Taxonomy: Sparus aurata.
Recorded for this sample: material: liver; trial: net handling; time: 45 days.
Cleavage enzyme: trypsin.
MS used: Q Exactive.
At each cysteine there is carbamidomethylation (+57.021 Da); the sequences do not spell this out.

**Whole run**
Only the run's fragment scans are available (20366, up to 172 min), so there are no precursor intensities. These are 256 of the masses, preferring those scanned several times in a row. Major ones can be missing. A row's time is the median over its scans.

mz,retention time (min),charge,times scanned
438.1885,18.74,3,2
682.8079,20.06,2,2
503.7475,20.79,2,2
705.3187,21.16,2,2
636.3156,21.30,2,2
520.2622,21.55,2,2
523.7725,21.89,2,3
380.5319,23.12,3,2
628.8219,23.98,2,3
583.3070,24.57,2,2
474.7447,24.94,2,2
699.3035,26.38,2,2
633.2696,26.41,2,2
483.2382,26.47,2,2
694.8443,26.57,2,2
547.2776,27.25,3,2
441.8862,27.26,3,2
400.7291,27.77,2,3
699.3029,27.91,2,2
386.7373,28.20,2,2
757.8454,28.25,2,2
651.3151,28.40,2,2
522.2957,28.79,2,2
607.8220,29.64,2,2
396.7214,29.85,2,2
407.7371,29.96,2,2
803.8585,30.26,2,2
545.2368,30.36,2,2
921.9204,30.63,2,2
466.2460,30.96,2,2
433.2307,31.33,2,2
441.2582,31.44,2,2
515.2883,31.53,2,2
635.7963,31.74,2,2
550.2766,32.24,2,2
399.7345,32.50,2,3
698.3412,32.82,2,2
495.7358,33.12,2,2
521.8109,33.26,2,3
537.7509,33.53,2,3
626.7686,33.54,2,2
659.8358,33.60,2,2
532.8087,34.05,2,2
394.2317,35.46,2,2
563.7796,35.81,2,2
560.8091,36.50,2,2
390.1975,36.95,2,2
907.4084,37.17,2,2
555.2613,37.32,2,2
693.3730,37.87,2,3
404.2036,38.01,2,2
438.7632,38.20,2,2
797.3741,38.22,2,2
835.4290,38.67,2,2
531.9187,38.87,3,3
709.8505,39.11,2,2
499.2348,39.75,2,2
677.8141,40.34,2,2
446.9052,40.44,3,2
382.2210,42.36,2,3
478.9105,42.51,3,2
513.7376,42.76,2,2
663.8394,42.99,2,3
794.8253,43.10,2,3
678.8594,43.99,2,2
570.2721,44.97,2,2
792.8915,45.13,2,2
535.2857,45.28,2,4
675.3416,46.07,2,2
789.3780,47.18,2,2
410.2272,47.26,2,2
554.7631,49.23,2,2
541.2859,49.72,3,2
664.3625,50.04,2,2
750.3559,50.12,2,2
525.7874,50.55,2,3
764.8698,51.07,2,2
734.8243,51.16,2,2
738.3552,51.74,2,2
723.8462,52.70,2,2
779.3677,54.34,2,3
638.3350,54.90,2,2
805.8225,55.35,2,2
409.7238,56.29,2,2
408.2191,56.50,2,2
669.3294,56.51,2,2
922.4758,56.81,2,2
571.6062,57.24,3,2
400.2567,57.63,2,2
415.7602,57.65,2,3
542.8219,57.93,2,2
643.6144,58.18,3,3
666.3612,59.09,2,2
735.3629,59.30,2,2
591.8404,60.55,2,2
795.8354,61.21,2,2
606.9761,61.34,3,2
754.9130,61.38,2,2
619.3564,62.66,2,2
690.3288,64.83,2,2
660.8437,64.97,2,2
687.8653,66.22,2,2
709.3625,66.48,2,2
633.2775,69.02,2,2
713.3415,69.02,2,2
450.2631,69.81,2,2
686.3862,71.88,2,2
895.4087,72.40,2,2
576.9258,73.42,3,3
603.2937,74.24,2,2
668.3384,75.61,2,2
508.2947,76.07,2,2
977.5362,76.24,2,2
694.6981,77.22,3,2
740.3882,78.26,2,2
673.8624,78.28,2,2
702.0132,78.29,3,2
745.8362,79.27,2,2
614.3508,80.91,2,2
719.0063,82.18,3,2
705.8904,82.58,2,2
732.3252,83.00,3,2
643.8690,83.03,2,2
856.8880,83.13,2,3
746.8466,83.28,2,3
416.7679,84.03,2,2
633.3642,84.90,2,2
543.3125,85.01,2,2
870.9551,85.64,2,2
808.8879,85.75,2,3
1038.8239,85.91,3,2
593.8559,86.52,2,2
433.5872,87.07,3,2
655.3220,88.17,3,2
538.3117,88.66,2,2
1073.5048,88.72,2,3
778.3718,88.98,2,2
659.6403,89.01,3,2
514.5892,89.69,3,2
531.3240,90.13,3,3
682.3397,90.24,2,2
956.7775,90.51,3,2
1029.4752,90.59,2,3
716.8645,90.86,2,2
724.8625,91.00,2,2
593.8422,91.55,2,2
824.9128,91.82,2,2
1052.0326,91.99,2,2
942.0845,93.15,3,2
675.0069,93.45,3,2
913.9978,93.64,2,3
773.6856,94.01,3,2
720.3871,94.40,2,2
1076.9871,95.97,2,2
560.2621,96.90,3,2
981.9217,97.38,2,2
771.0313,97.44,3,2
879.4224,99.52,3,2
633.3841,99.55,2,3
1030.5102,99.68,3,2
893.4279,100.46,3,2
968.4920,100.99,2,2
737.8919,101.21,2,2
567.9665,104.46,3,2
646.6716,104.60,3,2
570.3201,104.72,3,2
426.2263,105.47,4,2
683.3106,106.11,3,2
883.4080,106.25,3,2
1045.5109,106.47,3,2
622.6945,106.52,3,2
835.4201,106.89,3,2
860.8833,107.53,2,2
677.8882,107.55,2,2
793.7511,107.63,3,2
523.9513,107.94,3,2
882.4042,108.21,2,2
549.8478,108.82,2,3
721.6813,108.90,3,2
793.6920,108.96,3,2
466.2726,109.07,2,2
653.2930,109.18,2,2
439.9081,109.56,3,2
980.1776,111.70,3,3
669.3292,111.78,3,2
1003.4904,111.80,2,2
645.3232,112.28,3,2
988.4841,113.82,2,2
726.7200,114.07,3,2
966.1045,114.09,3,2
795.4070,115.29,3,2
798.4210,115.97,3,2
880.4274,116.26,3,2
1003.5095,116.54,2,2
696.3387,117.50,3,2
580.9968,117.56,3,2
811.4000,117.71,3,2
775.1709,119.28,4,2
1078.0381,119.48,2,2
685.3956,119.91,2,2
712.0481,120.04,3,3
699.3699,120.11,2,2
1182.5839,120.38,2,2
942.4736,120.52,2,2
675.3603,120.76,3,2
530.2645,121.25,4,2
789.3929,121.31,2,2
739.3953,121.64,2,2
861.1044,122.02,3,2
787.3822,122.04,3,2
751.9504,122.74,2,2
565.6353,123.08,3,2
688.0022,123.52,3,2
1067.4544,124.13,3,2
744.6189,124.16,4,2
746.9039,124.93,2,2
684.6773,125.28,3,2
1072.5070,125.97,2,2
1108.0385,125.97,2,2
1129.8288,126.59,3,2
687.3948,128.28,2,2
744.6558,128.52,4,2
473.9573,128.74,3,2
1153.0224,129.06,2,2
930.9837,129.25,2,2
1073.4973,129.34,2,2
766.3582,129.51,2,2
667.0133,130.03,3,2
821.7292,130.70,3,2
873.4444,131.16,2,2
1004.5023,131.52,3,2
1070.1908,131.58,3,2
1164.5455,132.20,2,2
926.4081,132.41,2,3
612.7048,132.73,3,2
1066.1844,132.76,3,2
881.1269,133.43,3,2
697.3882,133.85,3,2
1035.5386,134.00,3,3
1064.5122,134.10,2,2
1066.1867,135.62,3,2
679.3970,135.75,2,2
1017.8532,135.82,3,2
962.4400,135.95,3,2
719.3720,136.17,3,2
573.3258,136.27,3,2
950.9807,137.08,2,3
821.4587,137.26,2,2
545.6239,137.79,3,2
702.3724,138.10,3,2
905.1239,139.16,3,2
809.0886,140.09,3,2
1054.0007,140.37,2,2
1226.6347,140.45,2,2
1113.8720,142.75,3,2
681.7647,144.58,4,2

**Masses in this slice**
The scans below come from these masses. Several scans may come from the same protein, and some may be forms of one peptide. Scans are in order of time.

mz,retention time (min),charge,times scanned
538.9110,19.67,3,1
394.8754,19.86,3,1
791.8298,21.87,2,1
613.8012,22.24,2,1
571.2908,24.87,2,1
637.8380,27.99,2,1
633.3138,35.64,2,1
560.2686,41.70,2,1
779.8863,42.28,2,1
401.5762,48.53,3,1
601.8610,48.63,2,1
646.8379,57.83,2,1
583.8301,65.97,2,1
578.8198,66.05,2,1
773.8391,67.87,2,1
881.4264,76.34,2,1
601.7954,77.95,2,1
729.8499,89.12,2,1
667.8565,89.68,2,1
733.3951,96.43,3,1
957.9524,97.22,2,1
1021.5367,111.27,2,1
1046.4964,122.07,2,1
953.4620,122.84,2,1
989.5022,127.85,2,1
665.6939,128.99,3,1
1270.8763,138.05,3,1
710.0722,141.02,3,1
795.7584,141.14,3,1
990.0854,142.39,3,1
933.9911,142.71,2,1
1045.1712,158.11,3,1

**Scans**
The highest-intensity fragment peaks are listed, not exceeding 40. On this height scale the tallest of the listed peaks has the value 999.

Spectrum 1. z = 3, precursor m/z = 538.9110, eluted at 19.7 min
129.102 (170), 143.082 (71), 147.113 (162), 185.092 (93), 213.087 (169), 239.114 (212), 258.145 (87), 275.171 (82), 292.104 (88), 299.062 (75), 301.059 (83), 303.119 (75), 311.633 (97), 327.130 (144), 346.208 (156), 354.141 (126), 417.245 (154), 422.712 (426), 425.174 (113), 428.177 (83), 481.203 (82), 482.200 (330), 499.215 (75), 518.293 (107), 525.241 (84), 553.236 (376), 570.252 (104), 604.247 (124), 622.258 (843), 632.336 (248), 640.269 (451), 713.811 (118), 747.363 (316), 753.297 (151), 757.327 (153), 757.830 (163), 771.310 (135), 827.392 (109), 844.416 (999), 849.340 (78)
Proposed sequence: HTDQASMPDNTAAQK
Reliability: very strong
Lower-ranked matches: -
Fragment matches:
129.102 170 y1-H2O
143.082 71 internal AA
147.113 162 y1
185.092 93 internal PD-CO
213.087 169 internal PD
239.114 212 b2
258.145 87 y2-NH3
275.171 82 y2
292.104 88 unassigned
299.062 75 unassigned
301.059 83 unassigned
303.119 75 unassigned
311.633 97 b6-H2O^2
327.130 144 internal PDN
346.208 156 y3
354.141 126 b3
417.245 154 y4
422.712 426 y8^2
425.174 113 unassigned
428.177 83 internal PDNT
481.203 82 unassigned
482.200 330 b4
499.215 75 internal PDNTA
518.293 107 y5
525.241 84 a5
553.236 376 b5
570.252 104 internal PDNTAA
604.247 124 unassigned
622.258 843 b6-H2O
632.336 248 y6
640.269 451 b6
713.811 118 unassigned
747.363 316 y7
753.297 151 b7-H2O
757.327 153 unassigned
757.830 163 unassigned
771.310 135 b7
827.392 109 y8-NH3
844.416 999 y8
849.340 78 unassigned

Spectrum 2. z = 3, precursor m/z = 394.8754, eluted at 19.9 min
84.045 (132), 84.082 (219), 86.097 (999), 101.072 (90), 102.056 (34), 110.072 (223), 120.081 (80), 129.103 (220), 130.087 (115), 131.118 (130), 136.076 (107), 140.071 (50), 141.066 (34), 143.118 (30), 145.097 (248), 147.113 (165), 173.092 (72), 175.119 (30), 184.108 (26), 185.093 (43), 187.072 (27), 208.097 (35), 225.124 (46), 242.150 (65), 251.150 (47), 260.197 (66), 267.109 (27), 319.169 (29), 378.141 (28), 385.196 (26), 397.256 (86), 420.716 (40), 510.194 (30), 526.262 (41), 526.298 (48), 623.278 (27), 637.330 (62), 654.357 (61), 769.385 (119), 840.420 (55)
Proposed sequence: IQTADQEHLK
Reliability: very strong
Lower-ranked matches: -
Fragment matches:
84.045 132 imm. E-H2O
84.082 219 imm. K-NH3
86.097 999 imm. L/I
101.072 90 imm. Q
102.056 34 imm. E
110.072 223 imm. H
120.081 80 unassigned
129.103 220 y1-H2O
130.087 115 y1-NH3
131.118 130 unassigned
136.076 107 unassigned
140.071 50 unassigned
141.066 34 unassigned
143.118 30 unassigned
145.097 248 internal TA-CO
147.113 165 y1
173.092 72 internal TA
175.119 30 unassigned
184.108 26 unassigned
185.093 43 unassigned
187.072 27 internal AD
208.097 35 unassigned
225.124 46 b2-NH3
242.150 65 b2
251.150 47 internal HL
260.197 66 y2
267.109 27 internal EH
319.169 29 y5-NH3^2
378.141 28 unassigned
385.196 26 y6^2
397.256 86 y3
420.716 40 y7^2
510.194 30 internal DQEH
526.262 41 y9-H2O^2
526.298 48 y4
623.278 27 unassigned
637.330 62 y5-NH3
654.357 61 y5
769.385 119 y6
840.420 55 y7

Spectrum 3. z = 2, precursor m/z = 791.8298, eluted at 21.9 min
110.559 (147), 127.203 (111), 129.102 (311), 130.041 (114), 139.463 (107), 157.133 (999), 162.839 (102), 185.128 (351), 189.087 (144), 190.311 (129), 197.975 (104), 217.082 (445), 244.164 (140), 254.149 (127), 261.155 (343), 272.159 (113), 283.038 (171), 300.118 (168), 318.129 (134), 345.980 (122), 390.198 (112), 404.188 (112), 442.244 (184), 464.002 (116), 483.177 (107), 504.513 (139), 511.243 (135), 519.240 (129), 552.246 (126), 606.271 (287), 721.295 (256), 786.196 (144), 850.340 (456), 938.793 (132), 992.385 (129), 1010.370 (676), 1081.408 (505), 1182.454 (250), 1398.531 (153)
Proposed sequence: ALSETACEDSEENK
Reliability: very strong
Lower-ranked matches: -
Fragment matches:
110.559 147 unassigned
127.203 111 unassigned
129.102 311 y1-H2O
130.041 114 unassigned
139.463 107 unassigned
157.133 999 a2
162.839 102 unassigned
185.128 351 b2
189.087 144 internal SE-CO
190.311 129 unassigned
197.975 104 unassigned
217.082 445 internal SE
244.164 140 a3
254.149 127 b3-H2O
261.155 343 y2
272.159 113 b3
283.038 171 unassigned
300.118 168 internal SET-H2O
318.129 134 internal SET
345.980 122 unassigned
390.198 112 y3
404.188 112 unassigned
442.244 184 unassigned
464.002 116 unassigned
483.177 107 unassigned
504.513 139 unassigned
511.243 135 unassigned
519.240 129 y4
552.246 126 unassigned
606.271 287 y5
721.295 256 y6
786.196 144 unassigned
850.340 456 y7
938.793 132 unassigned
992.385 129 unassigned
1010.370 676 y8
1081.408 505 y9
1182.454 250 y10
1398.531 153 y12

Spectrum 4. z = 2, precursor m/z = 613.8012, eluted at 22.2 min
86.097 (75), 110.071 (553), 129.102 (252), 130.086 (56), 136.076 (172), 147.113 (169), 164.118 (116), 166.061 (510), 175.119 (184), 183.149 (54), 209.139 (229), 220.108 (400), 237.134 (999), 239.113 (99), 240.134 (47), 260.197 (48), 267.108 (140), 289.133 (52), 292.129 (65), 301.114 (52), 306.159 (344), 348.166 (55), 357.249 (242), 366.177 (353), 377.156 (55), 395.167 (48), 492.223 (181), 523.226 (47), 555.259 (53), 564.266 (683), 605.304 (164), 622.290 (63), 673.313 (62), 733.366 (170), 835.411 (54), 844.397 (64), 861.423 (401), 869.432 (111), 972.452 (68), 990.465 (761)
Proposed sequence: VHEQQLGEMR
Reliability: very strong
Lower-ranked matches: -
Fragment matches:
86.097 75 imm. L/I
110.071 553 imm. H
129.102 252 unassigned
130.086 56 unassigned
136.076 172 unassigned
147.113 169 unassigned
164.118 116 unassigned
166.061 510 unassigned
175.119 184 y1
183.149 54 unassigned
209.139 229 a2
220.108 400 unassigned
237.134 999 b2
239.113 99 internal HE-CO
240.134 47 unassigned
260.197 48 unassigned
267.108 140 internal HE
289.133 52 y2-NH3
292.129 65 unassigned
301.114 52 unassigned
306.159 344 y2
348.166 55 b3-H2O
357.249 242 unassigned
366.177 353 b3
377.156 55 internal HEQ-H2O
395.167 48 internal HEQ
492.223 181 y4
523.226 47 internal HEQQ
555.259 53 y9-H2O^2
564.266 683 y9^2
605.304 164 y5
622.290 63 b5
673.313 62 unassigned
733.366 170 y6
835.411 54 unassigned
844.397 64 y7-NH3
861.423 401 y7
869.432 111 unassigned
972.452 68 y8-H2O
990.465 761 y8

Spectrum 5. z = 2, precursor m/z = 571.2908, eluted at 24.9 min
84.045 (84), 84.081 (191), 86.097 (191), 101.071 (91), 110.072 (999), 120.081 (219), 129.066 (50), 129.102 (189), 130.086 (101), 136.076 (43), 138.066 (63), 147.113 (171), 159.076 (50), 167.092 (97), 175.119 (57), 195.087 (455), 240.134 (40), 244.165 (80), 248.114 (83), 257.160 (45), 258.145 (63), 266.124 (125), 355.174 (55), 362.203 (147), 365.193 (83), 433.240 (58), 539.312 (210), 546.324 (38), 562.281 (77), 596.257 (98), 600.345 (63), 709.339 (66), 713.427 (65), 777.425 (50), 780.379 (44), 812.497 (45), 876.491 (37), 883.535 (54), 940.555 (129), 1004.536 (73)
Proposed sequence: HGSWQLASQK
Reliability: very strong
Lower-ranked matches: -
Fragment matches:
84.045 84 imm. Q-NH3
84.081 191 imm. K-NH3
86.097 191 imm. L/I
101.071 91 imm. Q
110.072 999 imm. H
120.081 219 unassigned
129.066 50 unassigned
129.102 189 y1-H2O
130.086 101 y1-NH3
136.076 43 unassigned
138.066 63 unassigned
147.113 171 y1
159.076 50 internal AS
167.092 97 a2
175.119 57 unassigned
195.087 455 b2
240.134 40 unassigned
244.165 80 unassigned
248.114 83 unassigned
257.160 45 y2-H2O
258.145 63 y2-NH3
266.124 125 unassigned
355.174 55 b6^2
362.203 147 y3
365.193 83 unassigned
433.240 58 y4
539.312 210 unassigned
546.324 38 y5
562.281 77 parent-H2O^2
596.257 98 b5
600.345 63 unassigned
709.339 66 b6
713.427 65 unassigned
777.425 50 unassigned
780.379 44 b7
812.497 45 unassigned
876.491 37 unassigned
883.535 54 unassigned
940.555 129 unassigned
1004.536 73 unassigned

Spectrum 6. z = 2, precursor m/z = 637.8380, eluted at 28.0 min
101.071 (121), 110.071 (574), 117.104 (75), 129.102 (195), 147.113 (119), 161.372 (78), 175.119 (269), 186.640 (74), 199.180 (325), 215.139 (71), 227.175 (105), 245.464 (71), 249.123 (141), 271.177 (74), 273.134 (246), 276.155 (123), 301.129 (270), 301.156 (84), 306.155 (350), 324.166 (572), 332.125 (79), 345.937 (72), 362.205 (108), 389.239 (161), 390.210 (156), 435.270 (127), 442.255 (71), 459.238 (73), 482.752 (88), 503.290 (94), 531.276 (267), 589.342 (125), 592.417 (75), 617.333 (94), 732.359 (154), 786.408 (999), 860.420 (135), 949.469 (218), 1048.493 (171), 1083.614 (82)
Proposed sequence: LLSTQDQVSQR
Reliability: very strong
Lower-ranked matches: -
Fragment matches:
101.071 121 imm. Q
110.071 574 unassigned
117.104 75 unassigned
129.102 195 unassigned
147.113 119 unassigned
161.372 78 unassigned
175.119 269 y1
186.640 74 unassigned
199.180 325 a2
215.139 71 unassigned
227.175 105 b2
245.464 71 unassigned
249.123 141 unassigned
271.177 74 unassigned
273.134 246 unassigned
276.155 123 unassigned
301.129 270 unassigned
301.156 84 unassigned
306.155 350 unassigned
324.166 572 unassigned
332.125 79 unassigned
345.937 72 unassigned
362.205 108 unassigned
389.239 161 unassigned
390.210 156 y3
435.270 127 unassigned
442.255 71 unassigned
459.238 73 unassigned
482.752 88 unassigned
503.290 94 unassigned
531.276 267 unassigned
589.342 125 unassigned
592.417 75 unassigned
617.333 94 y5
732.359 154 y6
786.408 999 b7
860.420 135 y7
949.469 218 unassigned
1048.493 171 y9
1083.614 82 unassigned

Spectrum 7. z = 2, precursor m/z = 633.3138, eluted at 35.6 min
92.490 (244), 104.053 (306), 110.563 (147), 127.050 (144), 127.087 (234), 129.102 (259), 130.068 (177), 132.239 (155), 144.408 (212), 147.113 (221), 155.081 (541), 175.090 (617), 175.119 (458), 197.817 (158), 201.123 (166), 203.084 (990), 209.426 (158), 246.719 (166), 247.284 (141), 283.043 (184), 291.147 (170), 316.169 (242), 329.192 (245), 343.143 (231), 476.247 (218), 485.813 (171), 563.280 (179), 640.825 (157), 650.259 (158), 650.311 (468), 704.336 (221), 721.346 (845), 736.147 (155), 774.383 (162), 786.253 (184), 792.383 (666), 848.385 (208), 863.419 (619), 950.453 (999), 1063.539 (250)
Proposed sequence: MALSAAASSTAER
Reliability: very strong
Lower-ranked matches: -
Fragment matches:
92.490 244 unassigned
104.053 306 imm. M
110.563 147 unassigned
127.050 144 unassigned
127.087 234 unassigned
129.102 259 unassigned
130.068 177 unassigned
132.239 155 unassigned
144.408 212 unassigned
147.113 221 unassigned
155.081 541 unassigned
175.090 617 a2
175.119 458 y1
197.817 158 unassigned
201.123 166 internal LS
203.084 990 b2
209.426 158 unassigned
246.719 166 unassigned
247.284 141 unassigned
283.043 184 unassigned
291.147 170 unassigned
316.169 242 b3
329.192 245 unassigned
343.143 231 unassigned
476.247 218 y4
485.813 171 unassigned
563.280 179 y5
640.825 157 unassigned
650.259 158 unassigned
650.311 468 y6
704.336 221 unassigned
721.346 845 y7
736.147 155 unassigned
774.383 162 unassigned
786.253 184 unassigned
792.383 666 y8
848.385 208 unassigned
863.419 619 y9
950.453 999 y10
1063.539 250 y11

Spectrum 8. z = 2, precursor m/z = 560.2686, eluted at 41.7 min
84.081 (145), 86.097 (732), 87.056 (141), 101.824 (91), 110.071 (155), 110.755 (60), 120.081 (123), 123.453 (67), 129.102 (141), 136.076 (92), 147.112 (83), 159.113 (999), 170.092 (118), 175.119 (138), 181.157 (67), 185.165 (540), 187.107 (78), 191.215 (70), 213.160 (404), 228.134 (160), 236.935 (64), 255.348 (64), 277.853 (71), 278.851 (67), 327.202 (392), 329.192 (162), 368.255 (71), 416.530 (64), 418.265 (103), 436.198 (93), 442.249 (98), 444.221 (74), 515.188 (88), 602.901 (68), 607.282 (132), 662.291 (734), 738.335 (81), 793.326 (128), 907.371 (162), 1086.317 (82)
Proposed sequence: VLNMPETCR
Reliability: very strong
Lower-ranked matches: -
Fragment matches:
84.081 145 unassigned
86.097 732 imm. L/I
87.056 141 imm. N
101.824 91 unassigned
110.071 155 unassigned
110.755 60 unassigned
120.081 123 unassigned
123.453 67 unassigned
129.102 141 unassigned
136.076 92 unassigned
147.112 83 unassigned
159.113 999 unassigned
170.092 118 unassigned
175.119 138 y1
181.157 67 unassigned
185.165 540 a2
187.107 78 unassigned
191.215 70 unassigned
213.160 404 b2
228.134 160 internal LN
236.935 64 unassigned
255.348 64 unassigned
277.853 71 unassigned
278.851 67 unassigned
327.202 392 b3
329.192 162 unassigned
368.255 71 unassigned
416.530 64 unassigned
418.265 103 unassigned
436.198 93 y3
442.249 98 unassigned
444.221 74 unassigned
515.188 88 unassigned
602.901 68 unassigned
607.282 132 unassigned
662.291 734 y5
738.335 81 unassigned
793.326 128 y6
907.371 162 y7
1086.317 82 unassigned

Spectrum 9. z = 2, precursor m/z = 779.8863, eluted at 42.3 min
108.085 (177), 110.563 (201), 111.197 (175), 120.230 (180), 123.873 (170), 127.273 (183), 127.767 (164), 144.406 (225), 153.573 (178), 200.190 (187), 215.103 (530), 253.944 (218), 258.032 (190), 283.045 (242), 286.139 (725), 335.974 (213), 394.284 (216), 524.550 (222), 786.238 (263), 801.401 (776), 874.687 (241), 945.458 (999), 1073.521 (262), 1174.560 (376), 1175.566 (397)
Proposed sequence: VDAVTQGSPACGAGLR
Reliability: strong
Lower-ranked matches: -
Fragment matches:
108.085 177 unassigned
110.563 201 unassigned
111.197 175 unassigned
120.230 180 unassigned
123.873 170 unassigned
127.273 183 unassigned
127.767 164 unassigned
144.406 225 unassigned
153.573 178 unassigned
200.190 187 unassigned
215.103 530 b2
253.944 218 unassigned
258.032 190 unassigned
283.045 242 unassigned
286.139 725 b3
335.974 213 unassigned
394.284 216 unassigned
524.550 222 unassigned
786.238 263 unassigned
801.401 776 y8
874.687 241 unassigned
945.458 999 y10
1073.521 262 y11
1174.560 376 y12
1175.566 397 y12+i

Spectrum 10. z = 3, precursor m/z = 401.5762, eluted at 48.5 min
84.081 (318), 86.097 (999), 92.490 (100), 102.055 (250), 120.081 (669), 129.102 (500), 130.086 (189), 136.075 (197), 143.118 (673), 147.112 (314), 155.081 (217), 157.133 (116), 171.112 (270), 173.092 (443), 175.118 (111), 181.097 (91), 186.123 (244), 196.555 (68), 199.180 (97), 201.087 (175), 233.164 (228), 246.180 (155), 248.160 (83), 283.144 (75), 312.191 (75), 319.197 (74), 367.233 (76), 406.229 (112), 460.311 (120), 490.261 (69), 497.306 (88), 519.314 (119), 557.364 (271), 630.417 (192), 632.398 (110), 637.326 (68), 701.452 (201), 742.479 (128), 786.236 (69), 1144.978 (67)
Proposed sequence: AEFLGKPTIVK
Reliability: very strong
Lower-ranked matches: -
Fragment matches:
84.081 318 imm. K-NH3
86.097 999 imm. L/I
92.490 100 unassigned
102.055 250 imm. E
120.081 669 imm. F
129.102 500 y1-H2O
130.086 189 y1-NH3
136.075 197 unassigned
143.118 673 internal LG-CO
147.112 314 y1
155.081 217 unassigned
157.133 116 unassigned
171.112 270 internal LG
173.092 443 a2
175.118 111 unassigned
181.097 91 unassigned
186.123 244 internal GK
196.555 68 unassigned
199.180 97 unassigned
201.087 175 b2
233.164 228 unassigned
246.180 155 y2
248.160 83 unassigned
283.144 75 unassigned
312.191 75 internal PTI
319.197 74 unassigned
367.233 76 unassigned
406.229 112 unassigned
460.311 120 y4
490.261 69 unassigned
497.306 88 unassigned
519.314 119 unassigned
557.364 271 y5
630.417 192 unassigned
632.398 110 unassigned
637.326 68 unassigned
701.452 201 unassigned
742.479 128 y7
786.236 69 unassigned
1144.978 67 unassigned

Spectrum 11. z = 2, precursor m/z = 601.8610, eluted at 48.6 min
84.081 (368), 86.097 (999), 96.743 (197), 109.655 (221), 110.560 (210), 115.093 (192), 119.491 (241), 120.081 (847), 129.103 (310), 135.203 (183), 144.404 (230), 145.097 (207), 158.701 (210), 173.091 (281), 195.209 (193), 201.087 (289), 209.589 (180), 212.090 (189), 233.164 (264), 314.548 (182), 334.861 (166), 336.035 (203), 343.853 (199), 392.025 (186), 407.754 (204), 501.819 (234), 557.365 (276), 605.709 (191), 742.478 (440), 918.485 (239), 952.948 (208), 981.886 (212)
The same neutral mass as scan 10, at another charge and at about the same time. The peaks in common include that scan's b2, y5 and y7.
Proposed sequence: AEFLGKPTIVK
Reliability: strong
Lower-ranked matches: -
Fragment matches:
84.081 368 imm. K-NH3
86.097 999 imm. L/I
96.743 197 unassigned
109.655 221 unassigned
110.560 210 unassigned
115.093 192 unassigned
119.491 241 unassigned
120.081 847 imm. F
129.103 310 y1-H2O
135.203 183 unassigned
144.404 230 unassigned
145.097 207 unassigned
158.701 210 unassigned
173.091 281 a2
195.209 193 unassigned
201.087 289 b2
209.589 180 unassigned
212.090 189 unassigned
233.164 264 unassigned
314.548 182 unassigned
334.861 166 unassigned
336.035 203 unassigned
343.853 199 unassigned
392.025 186 unassigned
407.754 204 unassigned
501.819 234 y9^2
557.365 276 y5
605.709 191 unassigned
742.478 440 y7
918.485 239 unassigned
952.948 208 unassigned
981.886 212 unassigned

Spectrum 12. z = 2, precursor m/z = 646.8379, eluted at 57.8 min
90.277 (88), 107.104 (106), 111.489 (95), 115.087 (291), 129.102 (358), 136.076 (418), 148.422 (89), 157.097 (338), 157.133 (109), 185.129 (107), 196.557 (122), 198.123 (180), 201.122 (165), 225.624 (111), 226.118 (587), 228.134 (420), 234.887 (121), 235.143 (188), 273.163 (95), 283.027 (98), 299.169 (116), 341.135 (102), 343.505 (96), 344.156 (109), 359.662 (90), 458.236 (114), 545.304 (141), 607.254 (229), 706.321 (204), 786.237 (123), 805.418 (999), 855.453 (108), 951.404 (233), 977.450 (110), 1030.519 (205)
Proposed sequence: YVPQPYAGEIR
Reliability: strong
Lower-ranked matches: -
Fragment matches:
90.277 88 unassigned
107.104 106 unassigned
111.489 95 unassigned
115.087 291 unassigned
129.102 358 unassigned
136.076 418 imm. Y
148.422 89 unassigned
157.097 338 unassigned
157.133 109 unassigned
185.129 107 unassigned
196.557 122 unassigned
198.123 180 unassigned
201.122 165 unassigned
225.624 111 unassigned
226.118 587 unassigned
228.134 420 unassigned
234.887 121 unassigned
235.143 188 a2
273.163 95 unassigned
283.027 98 unassigned
299.169 116 unassigned
341.135 102 unassigned
343.505 96 unassigned
344.156 109 unassigned
359.662 90 unassigned
458.236 114 y8-H2O^2
545.304 141 y5
607.254 229 unassigned
706.321 204 unassigned
786.237 123 unassigned
805.418 999 y7
855.453 108 unassigned
951.404 233 unassigned
977.450 110 unassigned
1030.519 205 y9

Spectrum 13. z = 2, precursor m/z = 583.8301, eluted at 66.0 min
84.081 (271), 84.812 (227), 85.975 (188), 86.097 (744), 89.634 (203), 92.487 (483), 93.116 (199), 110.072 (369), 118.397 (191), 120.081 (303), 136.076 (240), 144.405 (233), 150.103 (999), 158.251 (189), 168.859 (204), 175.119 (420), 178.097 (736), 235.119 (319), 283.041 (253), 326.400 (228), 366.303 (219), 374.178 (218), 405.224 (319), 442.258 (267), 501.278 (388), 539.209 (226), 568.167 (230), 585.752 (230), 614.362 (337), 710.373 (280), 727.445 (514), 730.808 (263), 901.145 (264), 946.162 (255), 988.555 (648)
Proposed sequence: AGPDVLIATPGR
Reliability: strong
Lower-ranked matches: -
Fragment matches:
84.081 271 unassigned
84.812 227 unassigned
85.975 188 unassigned
86.097 744 imm. L/I
89.634 203 unassigned
92.487 483 unassigned
93.116 199 unassigned
110.072 369 unassigned
118.397 191 unassigned
120.081 303 unassigned
136.076 240 unassigned
144.405 233 unassigned
150.103 999 unassigned
158.251 189 unassigned
168.859 204 unassigned
175.119 420 y1
178.097 736 unassigned
235.119 319 unassigned
283.041 253 unassigned
326.400 228 unassigned
366.303 219 unassigned
374.178 218 unassigned
405.224 319 unassigned
442.258 267 unassigned
501.278 388 y5
539.209 226 unassigned
568.167 230 unassigned
585.752 230 unassigned
614.362 337 y6
710.373 280 unassigned
727.445 514 y7
730.808 263 unassigned
901.145 264 unassigned
946.162 255 unassigned
988.555 648 unassigned

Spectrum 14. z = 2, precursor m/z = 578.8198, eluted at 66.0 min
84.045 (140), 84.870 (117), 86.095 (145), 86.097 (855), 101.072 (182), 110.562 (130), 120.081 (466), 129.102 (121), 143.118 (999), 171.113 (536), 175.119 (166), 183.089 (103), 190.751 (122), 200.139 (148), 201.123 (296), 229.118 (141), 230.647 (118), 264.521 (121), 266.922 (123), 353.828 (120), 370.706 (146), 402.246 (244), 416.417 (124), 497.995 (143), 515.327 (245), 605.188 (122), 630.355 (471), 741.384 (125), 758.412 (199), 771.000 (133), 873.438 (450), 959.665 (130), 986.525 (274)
Proposed sequence: AVLDQDINIR
Reliability: very strong
Lower-ranked matches: -
Fragment matches:
84.045 140 imm. Q-NH3
84.870 117 unassigned
86.095 145 unassigned
86.097 855 imm. L/I
101.072 182 imm. Q
110.562 130 unassigned
120.081 466 unassigned
129.102 121 unassigned
143.118 999 a2
171.113 536 b2
175.119 166 y1
183.089 103 unassigned
190.751 122 unassigned
200.139 148 unassigned
201.123 296 internal LD-CO
229.118 141 internal LD
230.647 118 unassigned
264.521 121 unassigned
266.922 123 unassigned
353.828 120 unassigned
370.706 146 y6-H2O^2
402.246 244 y3
416.417 124 unassigned
497.995 143 unassigned
515.327 245 y4
605.188 122 unassigned
630.355 471 y5
741.384 125 y6-NH3
758.412 199 y6
771.000 133 unassigned
873.438 450 y7
959.665 130 unassigned
986.525 274 y8

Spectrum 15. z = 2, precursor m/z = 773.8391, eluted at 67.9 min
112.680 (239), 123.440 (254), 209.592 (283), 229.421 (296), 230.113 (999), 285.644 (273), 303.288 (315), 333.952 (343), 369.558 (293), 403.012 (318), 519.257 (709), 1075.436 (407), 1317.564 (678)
Proposed sequence: TQLEYDYDGPSMK
Reliability: strong
Lower-ranked matches: -
Fragment matches:
112.680 239 unassigned
123.440 254 unassigned
209.592 283 unassigned
229.421 296 unassigned
230.113 999 b2
285.644 273 unassigned
303.288 315 unassigned
333.952 343 unassigned
369.558 293 unassigned
403.012 318 unassigned
519.257 709 y5
1075.436 407 y9
1317.564 678 y11

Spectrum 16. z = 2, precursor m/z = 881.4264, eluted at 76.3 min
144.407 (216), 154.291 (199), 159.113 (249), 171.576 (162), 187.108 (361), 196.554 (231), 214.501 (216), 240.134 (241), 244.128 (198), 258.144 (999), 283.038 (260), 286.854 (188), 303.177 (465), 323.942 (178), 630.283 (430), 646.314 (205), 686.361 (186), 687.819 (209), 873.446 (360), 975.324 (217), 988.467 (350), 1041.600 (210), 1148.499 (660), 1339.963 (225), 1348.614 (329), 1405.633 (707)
Proposed sequence: SVAVGSLCDNIEVDQR
Reliability: very strong
Lower-ranked matches: -
Fragment matches:
144.407 216 unassigned
154.291 199 unassigned
159.113 249 a2
171.576 162 unassigned
187.108 361 b2
196.554 231 unassigned
214.501 216 unassigned
240.134 241 b3-H2O
244.128 198 internal VGS
258.144 999 b3
283.038 260 unassigned
286.854 188 unassigned
303.177 465 y2
323.942 178 unassigned
630.283 430 unassigned
646.314 205 y5
686.361 186 unassigned
687.819 209 unassigned
873.446 360 y7
975.324 217 unassigned
988.467 350 y8
1041.600 210 unassigned
1148.499 660 y9
1339.963 225 unassigned
1348.614 329 y11
1405.633 707 y12

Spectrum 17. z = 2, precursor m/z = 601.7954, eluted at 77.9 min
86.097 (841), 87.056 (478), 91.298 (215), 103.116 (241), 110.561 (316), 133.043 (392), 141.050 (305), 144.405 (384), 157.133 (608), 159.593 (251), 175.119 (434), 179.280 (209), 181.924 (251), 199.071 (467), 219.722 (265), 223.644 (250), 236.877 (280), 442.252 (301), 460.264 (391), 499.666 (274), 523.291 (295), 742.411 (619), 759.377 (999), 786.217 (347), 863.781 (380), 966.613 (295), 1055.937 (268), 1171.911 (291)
Proposed sequence: not identified

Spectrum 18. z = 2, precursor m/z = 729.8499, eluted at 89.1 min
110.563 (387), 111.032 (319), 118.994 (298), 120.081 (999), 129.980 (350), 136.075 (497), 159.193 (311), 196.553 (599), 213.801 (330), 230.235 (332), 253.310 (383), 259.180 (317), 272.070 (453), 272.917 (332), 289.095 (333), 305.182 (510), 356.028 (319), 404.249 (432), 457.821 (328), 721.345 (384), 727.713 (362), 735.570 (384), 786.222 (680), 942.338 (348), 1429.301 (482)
Proposed sequence: QCFYEDVIVGTK
Reliability: strong
Lower-ranked matches: -
Fragment matches:
110.563 387 unassigned
111.032 319 unassigned
118.994 298 unassigned
120.081 999 imm. F
129.980 350 unassigned
136.075 497 imm. Y
159.193 311 unassigned
196.553 599 unassigned
213.801 330 unassigned
230.235 332 unassigned
253.310 383 unassigned
259.180 317 unassigned
272.070 453 b2-NH3
272.917 332 unassigned
289.095 333 b2
305.182 510 y3
356.028 319 unassigned
404.249 432 y4
457.821 328 unassigned
721.345 384 parent-NH3^2
727.713 362 unassigned
735.570 384 unassigned
786.222 680 unassigned
942.338 348 unassigned
1429.301 482 unassigned

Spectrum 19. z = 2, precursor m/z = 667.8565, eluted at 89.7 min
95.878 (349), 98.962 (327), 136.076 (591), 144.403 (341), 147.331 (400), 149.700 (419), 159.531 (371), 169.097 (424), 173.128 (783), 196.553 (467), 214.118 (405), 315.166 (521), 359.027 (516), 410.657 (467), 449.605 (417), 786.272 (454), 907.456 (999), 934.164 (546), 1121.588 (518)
Proposed sequence: VNTLAAYIEANR
Reliability: strong
Lower-ranked matches: -
Fragment matches:
95.878 349 unassigned
98.962 327 unassigned
136.076 591 imm. Y
144.403 341 unassigned
147.331 400 unassigned
149.700 419 unassigned
159.531 371 unassigned
169.097 424 unassigned
173.128 783 unassigned
196.553 467 unassigned
214.118 405 b2
315.166 521 b3
359.027 516 unassigned
410.657 467 unassigned
449.605 417 unassigned
786.272 454 unassigned
907.456 999 y8
934.164 546 unassigned
1121.588 518 y10

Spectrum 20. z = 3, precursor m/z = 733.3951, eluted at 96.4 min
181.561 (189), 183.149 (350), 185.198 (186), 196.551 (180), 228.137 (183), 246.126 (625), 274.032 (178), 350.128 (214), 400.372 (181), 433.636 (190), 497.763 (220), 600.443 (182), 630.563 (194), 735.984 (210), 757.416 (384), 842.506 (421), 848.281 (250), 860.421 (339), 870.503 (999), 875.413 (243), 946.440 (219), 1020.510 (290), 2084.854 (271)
Proposed sequence: RILTESGLPITAAENLDDAAK
Reliability: weak
Lower-ranked matches: -
Fragment matches:
181.561 189 unassigned
183.149 350 unassigned
185.198 186 unassigned
196.551 180 unassigned
228.137 183 unassigned
246.126 625 unassigned
274.032 178 unassigned
350.128 214 unassigned
400.372 181 unassigned
433.636 190 unassigned
497.763 220 unassigned
600.443 182 unassigned
630.563 194 unassigned
735.984 210 unassigned
757.416 384 b7
842.506 421 a8
848.281 250 unassigned
860.421 339 unassigned
870.503 999 b8
875.413 243 y8
946.440 219 y9
1020.510 290 unassigned
2084.854 271 unassigned

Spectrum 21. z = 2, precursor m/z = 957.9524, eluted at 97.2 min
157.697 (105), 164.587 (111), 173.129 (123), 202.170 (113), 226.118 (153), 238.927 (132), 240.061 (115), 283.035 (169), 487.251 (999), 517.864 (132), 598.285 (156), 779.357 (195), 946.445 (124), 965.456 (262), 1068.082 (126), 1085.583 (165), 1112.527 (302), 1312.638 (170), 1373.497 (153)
Proposed sequence: VTGESESLFSVYEPQDK
Reliability: strong
Lower-ranked matches: -
Fragment matches:
157.697 105 unassigned
164.587 111 unassigned
173.129 123 a2
202.170 113 unassigned
226.118 153 internal PQ
238.927 132 unassigned
240.061 115 unassigned
283.035 169 unassigned
487.251 999 y4
517.864 132 unassigned
598.285 156 y5-H2O
779.357 195 y6
946.445 124 unassigned
965.456 262 y8
1068.082 126 unassigned
1085.583 165 unassigned
1112.527 302 y9
1312.638 170 y11
1373.497 153 unassigned

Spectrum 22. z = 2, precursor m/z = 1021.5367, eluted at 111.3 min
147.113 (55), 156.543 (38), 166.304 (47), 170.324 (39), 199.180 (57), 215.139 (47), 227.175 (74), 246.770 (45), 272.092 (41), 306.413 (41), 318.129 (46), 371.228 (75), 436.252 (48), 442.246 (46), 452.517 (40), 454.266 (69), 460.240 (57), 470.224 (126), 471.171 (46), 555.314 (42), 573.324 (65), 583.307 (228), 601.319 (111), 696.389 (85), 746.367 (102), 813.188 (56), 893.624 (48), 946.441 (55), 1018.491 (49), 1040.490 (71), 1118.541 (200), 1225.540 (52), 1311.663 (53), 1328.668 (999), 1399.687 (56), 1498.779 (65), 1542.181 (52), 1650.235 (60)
Proposed sequence: ILTESGLPITAAENLDDAAK
Reliability: strong
Lower-ranked matches: -
Fragment matches:
147.113 55 y1
156.543 38 unassigned
166.304 47 unassigned
170.324 39 unassigned
199.180 57 a2
215.139 47 internal LT
227.175 74 b2
246.770 45 unassigned
272.092 41 unassigned
306.413 41 unassigned
318.129 46 internal TES
371.228 75 unassigned
436.252 48 unassigned
442.246 46 unassigned
452.517 40 unassigned
454.266 69 internal PITAA
460.240 57 unassigned
470.224 126 unassigned
471.171 46 unassigned
555.314 42 unassigned
573.324 65 a6
583.307 228 b6-H2O
601.319 111 b6
696.389 85 b7-H2O
746.367 102 y7
813.188 56 unassigned
893.624 48 unassigned
946.441 55 y9
1018.491 49 unassigned
1040.490 71 unassigned
1118.541 200 y11
1225.540 52 unassigned
1311.663 53 unassigned
1328.668 999 y13
1399.687 56 unassigned
1498.779 65 y15
1542.181 52 unassigned
1650.235 60 unassigned

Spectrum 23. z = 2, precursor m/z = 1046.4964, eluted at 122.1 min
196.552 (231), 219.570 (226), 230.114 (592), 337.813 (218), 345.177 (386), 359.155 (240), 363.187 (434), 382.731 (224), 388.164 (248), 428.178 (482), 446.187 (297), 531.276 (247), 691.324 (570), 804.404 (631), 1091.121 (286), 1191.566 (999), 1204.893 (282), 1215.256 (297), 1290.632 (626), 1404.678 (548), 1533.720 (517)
Proposed sequence: TQSELENVNCILNDVESK
Reliability: very strong
Lower-ranked matches: -
Fragment matches:
196.552 231 unassigned
219.570 226 unassigned
230.114 592 b2
337.813 218 unassigned
345.177 386 y3-H2O
359.155 240 unassigned
363.187 434 y3
382.731 224 unassigned
388.164 248 internal NCI
428.178 482 b4-H2O
446.187 297 b4
531.276 247 unassigned
691.324 570 y6
804.404 631 y7
1091.121 286 unassigned
1191.566 999 y10
1204.893 282 unassigned
1215.256 297 unassigned
1290.632 626 y11
1404.678 548 y12
1533.720 517 y13

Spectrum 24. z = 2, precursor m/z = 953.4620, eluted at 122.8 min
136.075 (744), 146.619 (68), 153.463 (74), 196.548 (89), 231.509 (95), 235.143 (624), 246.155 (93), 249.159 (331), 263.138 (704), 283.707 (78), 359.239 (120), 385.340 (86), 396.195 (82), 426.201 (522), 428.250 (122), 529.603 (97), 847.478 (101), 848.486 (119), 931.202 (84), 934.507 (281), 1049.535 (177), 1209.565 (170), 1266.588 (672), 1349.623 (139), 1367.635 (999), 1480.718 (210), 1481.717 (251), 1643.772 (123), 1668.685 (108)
Proposed sequence: YVYITGCDSGFGNLLAR
Reliability: very strong
Lower-ranked matches: -
Fragment matches:
136.075 744 imm. Y
146.619 68 unassigned
153.463 74 unassigned
196.548 89 unassigned
231.509 95 unassigned
235.143 624 a2
246.155 93 y2
249.159 331 unassigned
263.138 704 b2
283.707 78 unassigned
359.239 120 y3
385.340 86 unassigned
396.195 82 unassigned
426.201 522 b3
428.250 122 unassigned
529.603 97 unassigned
847.478 101 y8
848.486 119 unassigned
931.202 84 unassigned
934.507 281 y9
1049.535 177 y10
1209.565 170 y11
1266.588 672 y12
1349.623 139 y13-H2O
1367.635 999 y13
1480.718 210 y14
1481.717 251 y14+i
1643.772 123 y15
1668.685 108 unassigned

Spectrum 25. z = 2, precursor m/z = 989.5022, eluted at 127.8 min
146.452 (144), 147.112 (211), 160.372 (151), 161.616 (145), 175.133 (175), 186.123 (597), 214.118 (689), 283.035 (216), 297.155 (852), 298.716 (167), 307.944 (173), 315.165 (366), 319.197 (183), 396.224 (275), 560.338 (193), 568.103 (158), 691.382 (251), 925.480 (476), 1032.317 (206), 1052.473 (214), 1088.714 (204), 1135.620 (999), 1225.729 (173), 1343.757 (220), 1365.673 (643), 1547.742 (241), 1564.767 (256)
Proposed sequence: NVTVQADDPISFMQLTAK
Reliability: very strong
Lower-ranked matches: -
Fragment matches:
146.452 144 unassigned
147.112 211 y1
160.372 151 unassigned
161.616 145 unassigned
175.133 175 unassigned
186.123 597 a2
214.118 689 b2
283.035 216 unassigned
297.155 852 b3-H2O
298.716 167 unassigned
307.944 173 unassigned
315.165 366 b3
319.197 183 y3
396.224 275 b4-H2O
560.338 193 y5
568.103 158 unassigned
691.382 251 y6
925.480 476 y8
1032.317 206 unassigned
1052.473 214 unassigned
1088.714 204 unassigned
1135.620 999 y10
1225.729 173 unassigned
1343.757 220 unassigned
1365.673 643 y12
1547.742 241 y14-NH3
1564.767 256 y14

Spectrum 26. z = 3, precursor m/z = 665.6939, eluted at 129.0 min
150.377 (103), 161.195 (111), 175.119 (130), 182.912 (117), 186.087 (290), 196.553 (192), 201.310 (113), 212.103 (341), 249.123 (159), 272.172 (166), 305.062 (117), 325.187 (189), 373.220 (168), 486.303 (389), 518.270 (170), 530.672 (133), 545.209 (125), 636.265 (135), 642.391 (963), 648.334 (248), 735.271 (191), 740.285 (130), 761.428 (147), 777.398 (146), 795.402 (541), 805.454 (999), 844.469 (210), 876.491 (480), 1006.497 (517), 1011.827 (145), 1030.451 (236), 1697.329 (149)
Proposed sequence: KYDQLFPNLAYGVLTPR
Reliability: very strong
Lower-ranked matches: -
Fragment matches:
150.377 103 unassigned
161.195 111 unassigned
175.119 130 y1
182.912 117 unassigned
186.087 290 unassigned
196.553 192 unassigned
201.310 113 unassigned
212.103 341 internal PN
249.123 159 unassigned
272.172 166 y2
305.062 117 unassigned
325.187 189 internal PNL
373.220 168 y3
486.303 389 y4
518.270 170 unassigned
530.672 133 unassigned
545.209 125 unassigned
636.265 135 unassigned
642.391 963 y6
648.334 248 b5
735.271 191 unassigned
740.285 130 unassigned
761.428 147 unassigned
777.398 146 b6-H2O
795.402 541 b6
805.454 999 y7
844.469 210 unassigned
876.491 480 y8
1006.497 517 b8
1011.827 145 unassigned
1030.451 236 unassigned
1697.329 149 unassigned

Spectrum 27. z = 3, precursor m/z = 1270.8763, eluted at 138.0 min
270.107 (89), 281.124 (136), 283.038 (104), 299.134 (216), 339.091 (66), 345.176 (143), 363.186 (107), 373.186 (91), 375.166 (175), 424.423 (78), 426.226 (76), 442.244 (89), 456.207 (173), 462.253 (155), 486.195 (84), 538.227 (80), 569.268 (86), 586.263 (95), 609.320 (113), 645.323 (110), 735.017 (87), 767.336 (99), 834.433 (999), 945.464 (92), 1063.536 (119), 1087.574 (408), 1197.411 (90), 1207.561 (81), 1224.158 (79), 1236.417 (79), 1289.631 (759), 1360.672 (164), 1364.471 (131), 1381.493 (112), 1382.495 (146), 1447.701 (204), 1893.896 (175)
Proposed sequence: DGPMCMFDNQGGAPNYYPNSFSAPETQPQFVESK
Reliability: strong
Lower-ranked matches: -
Fragment matches:
270.107 89 b3
281.124 136 internal PNS-H2O
283.038 104 unassigned
299.134 216 internal PNS
339.091 66 unassigned
345.176 143 y3-H2O
363.186 107 y3
373.186 91 internal PQF
375.166 175 internal PNY
424.423 78 unassigned
426.226 76 unassigned
442.244 89 unassigned
456.207 173 internal PETQ
462.253 155 y4
486.195 84 unassigned
538.227 80 internal PNYY
569.268 86 unassigned
586.263 95 unassigned
609.320 113 y5
645.323 110 y11^2
735.017 87 unassigned
767.336 99 unassigned
834.433 999 y7
945.464 92 y8-NH3
1063.536 119 y9
1087.574 408 unassigned
1197.411 90 unassigned
1207.561 81 unassigned
1224.158 79 unassigned
1236.417 79 b11-NH3
1289.631 759 y11
1360.672 164 y12
1364.471 131 b13-NH3
1381.493 112 b13
1382.495 146 b13+i
1447.701 204 y13
1893.896 175 unassigned

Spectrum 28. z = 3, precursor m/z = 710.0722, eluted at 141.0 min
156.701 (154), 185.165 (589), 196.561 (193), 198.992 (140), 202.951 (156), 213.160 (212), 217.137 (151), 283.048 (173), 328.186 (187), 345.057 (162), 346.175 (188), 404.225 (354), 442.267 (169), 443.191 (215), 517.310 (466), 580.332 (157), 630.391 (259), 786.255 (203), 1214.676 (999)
Proposed sequence: VIDPFTIKPLDASTILASAR
Reliability: strong
Lower-ranked matches: -
Fragment matches:
156.701 154 unassigned
185.165 589 a2
196.561 193 unassigned
198.992 140 unassigned
202.951 156 unassigned
213.160 212 b2
217.137 151 unassigned
283.048 173 unassigned
328.186 187 b3
345.057 162 unassigned
346.175 188 internal PFT
404.225 354 y4
442.267 169 unassigned
443.191 215 unassigned
517.310 466 y5
580.332 157 unassigned
630.391 259 y6
786.255 203 unassigned
1214.676 999 y12

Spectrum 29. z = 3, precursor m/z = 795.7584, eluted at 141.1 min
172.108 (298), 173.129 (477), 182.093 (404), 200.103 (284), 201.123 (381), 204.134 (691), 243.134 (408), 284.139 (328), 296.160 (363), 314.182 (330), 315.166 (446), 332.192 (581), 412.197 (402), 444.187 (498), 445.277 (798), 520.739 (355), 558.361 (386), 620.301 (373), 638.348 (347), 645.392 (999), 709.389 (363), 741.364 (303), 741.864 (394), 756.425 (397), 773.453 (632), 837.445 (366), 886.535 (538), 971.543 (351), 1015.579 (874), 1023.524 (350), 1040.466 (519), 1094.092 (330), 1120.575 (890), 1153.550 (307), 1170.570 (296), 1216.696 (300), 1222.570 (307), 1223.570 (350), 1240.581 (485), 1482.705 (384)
Proposed sequence: QALESERNELSIELQSLLQGK
Reliability: very strong
Lower-ranked matches: -
Fragment matches:
172.108 298 a2
173.129 477 internal LS-CO
182.093 404 b2-H2O
200.103 284 b2
201.123 381 internal LS
204.134 691 y2
243.134 408 internal LE
284.139 328 unassigned
296.160 363 b3-NH3
314.182 330 y3-H2O
315.166 446 y3-NH3
332.192 581 y3
412.197 402 unassigned
444.187 498 unassigned
445.277 798 y4
520.739 355 b9-NH3^2
558.361 386 y5
620.301 373 b11-H2O^2
638.348 347 unassigned
645.392 999 y6
709.389 363 unassigned
741.364 303 b13-H2O^2
741.864 394 b13-NH3^2
756.425 397 y7-NH3
773.453 632 y7
837.445 366 unassigned
886.535 538 y8
971.543 351 unassigned
1015.579 874 y9
1023.524 350 unassigned
1040.466 519 b9-NH3
1094.092 330 unassigned
1120.575 890 unassigned
1153.550 307 b10-NH3
1170.570 296 b10
1216.696 300 unassigned
1222.570 307 unassigned
1223.570 350 unassigned
1240.581 485 b11-NH3
1482.705 384 b13-NH3

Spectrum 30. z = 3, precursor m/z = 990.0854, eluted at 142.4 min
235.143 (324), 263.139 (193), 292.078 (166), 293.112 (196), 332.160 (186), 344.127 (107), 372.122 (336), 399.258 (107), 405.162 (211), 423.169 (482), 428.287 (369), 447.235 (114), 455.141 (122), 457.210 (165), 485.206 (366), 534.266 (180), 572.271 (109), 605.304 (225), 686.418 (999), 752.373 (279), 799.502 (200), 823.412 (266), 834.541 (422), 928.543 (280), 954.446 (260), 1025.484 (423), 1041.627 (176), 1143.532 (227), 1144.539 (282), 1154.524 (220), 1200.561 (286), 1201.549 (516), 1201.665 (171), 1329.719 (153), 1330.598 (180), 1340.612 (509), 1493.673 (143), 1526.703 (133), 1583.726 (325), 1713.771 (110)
Proposed sequence: VYCMLGDGECAEGSVWEAMAFASHYK
Reliability: very strong
Lower-ranked matches: -
Fragment matches:
235.143 324 a2
263.139 193 b2
292.078 166 unassigned
293.112 196 unassigned
332.160 186 unassigned
344.127 107 unassigned
372.122 336 unassigned
399.258 107 unassigned
405.162 211 b3-H2O
423.169 482 b3
428.287 369 unassigned
447.235 114 y3
455.141 122 internal YCM
457.210 165 unassigned
485.206 366 unassigned
534.266 180 y4
572.271 109 unassigned
605.304 225 y5
686.418 999 unassigned
752.373 279 y6
799.502 200 unassigned
823.412 266 y7
834.541 422 unassigned
928.543 280 unassigned
954.446 260 y8
1025.484 423 y9
1041.627 176 unassigned
1143.532 227 unassigned
1144.539 282 unassigned
1154.524 220 y10
1200.561 286 unassigned
1201.549 516 unassigned
1201.665 171 unassigned
1329.719 153 unassigned
1330.598 180 unassigned
1340.612 509 y11
1493.673 143 unassigned
1526.703 133 y13
1583.726 325 y14
1713.771 110 unassigned

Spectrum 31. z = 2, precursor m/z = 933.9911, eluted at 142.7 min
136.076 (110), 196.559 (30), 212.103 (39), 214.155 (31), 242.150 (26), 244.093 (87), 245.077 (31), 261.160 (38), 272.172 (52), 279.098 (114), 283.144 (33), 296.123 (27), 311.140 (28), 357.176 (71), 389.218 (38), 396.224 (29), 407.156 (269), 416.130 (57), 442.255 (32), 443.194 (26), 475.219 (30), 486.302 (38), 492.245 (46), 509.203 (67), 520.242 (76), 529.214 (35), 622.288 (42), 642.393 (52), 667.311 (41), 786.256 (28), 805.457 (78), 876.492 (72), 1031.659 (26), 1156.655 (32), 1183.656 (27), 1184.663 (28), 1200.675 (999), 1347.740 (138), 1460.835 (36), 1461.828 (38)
Against scan 26, this peptide measures about 128.09 Da lighter. The peaks in common include scan 26's y2, y4, y6, y7 and y8. Moved by the same mass: that scan's b5 to 520.24 (b4 here), b6 to 667.31 (b5 here).
Proposed sequence: YDQLFPNLAYGVLTPR
Reliability: very strong
Lower-ranked matches: -
Fragment matches:
136.076 110 imm. Y
196.559 30 unassigned
212.103 39 internal PN
214.155 31 internal QL-CO
242.150 26 internal QL
244.093 87 internal DQ
245.077 31 unassigned
261.160 38 internal LF
272.172 52 y2
279.098 114 b2
283.144 33 unassigned
296.123 27 unassigned
311.140 28 unassigned
357.176 71 internal DQL
389.218 38 internal QLF
396.224 29 internal PNLA
407.156 269 b3
416.130 57 unassigned
442.255 32 unassigned
443.194 26 unassigned
475.219 30 unassigned
486.302 38 y4
492.245 46 a4
509.203 67 unassigned
520.242 76 b4
529.214 35 unassigned
622.288 42 unassigned
642.393 52 y6
667.311 41 b5
786.256 28 unassigned
805.457 78 y7
876.492 72 y8
1031.659 26 unassigned
1156.655 32 unassigned
1183.656 27 y11-NH3
1184.663 28 y11-NH3+i
1200.675 999 y11
1347.740 138 y12
1460.835 36 y13
1461.828 38 y13+i

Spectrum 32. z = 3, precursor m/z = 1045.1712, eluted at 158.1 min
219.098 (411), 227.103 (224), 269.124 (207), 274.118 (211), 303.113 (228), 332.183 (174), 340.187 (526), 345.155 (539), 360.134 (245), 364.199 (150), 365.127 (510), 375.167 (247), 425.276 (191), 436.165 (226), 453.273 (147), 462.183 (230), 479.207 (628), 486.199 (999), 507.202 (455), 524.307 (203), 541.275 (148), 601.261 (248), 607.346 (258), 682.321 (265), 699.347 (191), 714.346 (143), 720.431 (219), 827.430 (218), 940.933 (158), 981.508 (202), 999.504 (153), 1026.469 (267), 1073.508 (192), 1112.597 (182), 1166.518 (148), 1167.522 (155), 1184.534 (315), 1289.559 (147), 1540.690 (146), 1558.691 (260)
Proposed sequence: GFCAAPSWDPVTGWGTPNYPELLATLLAE
Reliability: weak
Lower-ranked matches: -
Fragment matches:
219.098 411 y2
227.103 224 unassigned
269.124 207 unassigned
274.118 211 unassigned
303.113 228 unassigned
332.183 174 y3
340.187 526 unassigned
345.155 539 unassigned
360.134 245 unassigned
364.199 150 unassigned
365.127 510 b3
375.167 247 unassigned
425.276 191 unassigned
436.165 226 b4
453.273 147 unassigned
462.183 230 unassigned
479.207 628 a5
486.199 999 unassigned
507.202 455 b5
524.307 203 unassigned
541.275 148 unassigned
601.261 248 unassigned
607.346 258 unassigned
682.321 265 unassigned
699.347 191 unassigned
714.346 143 unassigned
720.431 219 unassigned
827.430 218 unassigned
940.933 158 unassigned
981.508 202 unassigned
999.504 153 unassigned
1026.469 267 unassigned
1073.508 192 unassigned
1112.597 182 unassigned
1166.518 148 unassigned
1167.522 155 unassigned
1184.534 315 unassigned
1289.559 147 b12
1540.690 146 unassigned
1558.691 260 unassigned

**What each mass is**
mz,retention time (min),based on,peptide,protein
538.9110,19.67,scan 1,HTDQASMPDNTAAQK,MYH9
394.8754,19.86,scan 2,IQTADQEHLK,Ribosome binding protein 1b (A0A671V3Q8)
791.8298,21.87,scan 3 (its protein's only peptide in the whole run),ALSETACEDSEENK,LRRC8D (rests on one peptide)
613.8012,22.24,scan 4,VHEQQLGEMR,MYH9
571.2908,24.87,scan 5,HGSWQLASQK,Ribosome binding protein 1b (A0A671V3Q8)
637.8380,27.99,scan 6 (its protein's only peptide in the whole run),LLSTQDQVSQR,MYO18A (rests on one peptide)
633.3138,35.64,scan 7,MALSAAASSTAER,Ribosome binding protein 1b (A0A671V3Q8)
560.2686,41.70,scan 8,VLNMPETCR,PSMD1
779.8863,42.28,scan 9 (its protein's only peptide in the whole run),VDAVTQGSPACGAGLR,PSMD9 (rests on one peptide)
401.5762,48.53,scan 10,AEFLGKPTIVK,TP53RK
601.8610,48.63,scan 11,AEFLGKPTIVK,TP53RK
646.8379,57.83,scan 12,YVPQPYAGEIR,N-acylethanolamine-hydrolyzing acid amidase (A0A671X4U9)
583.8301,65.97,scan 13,AGPDVLIATPGR,DDX27
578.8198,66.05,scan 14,AVLDQDINIR,Complement component 5 (A0A671TKG8)
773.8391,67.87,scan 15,TQLEYDYDGPSMK,ABAT
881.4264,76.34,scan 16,SVAVGSLCDNIEVDQR,Paraoxonase (A0A671TVX3)
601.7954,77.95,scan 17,not assigned,-
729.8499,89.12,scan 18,QCFYEDVIVGTK,TMED7
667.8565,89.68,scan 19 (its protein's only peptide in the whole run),VNTLAAYIEANR,EIF2B3 (rests on one peptide)
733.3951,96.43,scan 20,RILTESGLPITAAENLDDAAK (uncertain),"SUCLG2, if the peptide is right"
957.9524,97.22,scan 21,VTGESESLFSVYEPQDK,Complement component 5 (A0A671TKG8)
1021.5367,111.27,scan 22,ILTESGLPITAAENLDDAAK,SUCLG2
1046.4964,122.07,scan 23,TQSELENVNCILNDVESK,MYH9
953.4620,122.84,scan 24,YVYITGCDSGFGNLLAR,DHRS9
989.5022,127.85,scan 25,NVTVQADDPISFMQLTAK,COPB1
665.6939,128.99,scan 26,KYDQLFPNLAYGVLTPR,CYP8B1
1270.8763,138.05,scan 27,DGPMCMFDNQGGAPNYYPNSFSAPETQPQFVESK,CAT
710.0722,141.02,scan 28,VIDPFTIKPLDASTILASAR,TKTL2
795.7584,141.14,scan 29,QALESERNELSIELQSLLQGK,MYH9
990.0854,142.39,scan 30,VYCMLGDGECAEGSVWEAMAFASHYK,TKTL2
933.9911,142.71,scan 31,YDQLFPNLAYGVLTPR,CYP8B1
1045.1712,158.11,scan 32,GFCAAPSWDPVTGWGTPNYPELLATLLAE (uncertain),"TPP1, if the peptide is right"

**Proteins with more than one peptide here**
- Scans 1, 4, 23 and 29: 4 peptides of Myosin-9 (MYH9, A0A671YF98). These scans cover residues 360-374, 1186-1195, 1224-1244 and 1282-1299 of its 1961 residues.
- Scans 2, 5 and 7: 3 peptides of Ribosome binding protein 1b (LOC115581698, A0A671V3Q8). These scans cover residues 254-263, 334-343 and 608-620 of its 762 residues.
- Scans 14 and 21: 2 peptides of Complement component 5 (c5, A0A671TKG8). These scans cover residues 1320-1329 and 1494-1510 of its 1691 residues.
- Scans 26 and 31: 2 peptides of Cytochrome P450 family 8 subfamily B member 1, tandem duplicate 3 (CYP8B1, A0A671Y8T3). These scans cover residues 215-231 of its 509 residues.
- Scans 28 and 30: 2 peptides of Transketolase (TKTL2, A0A671USA3). These scans cover residues 154-179 and 540-559 of its 632 residues.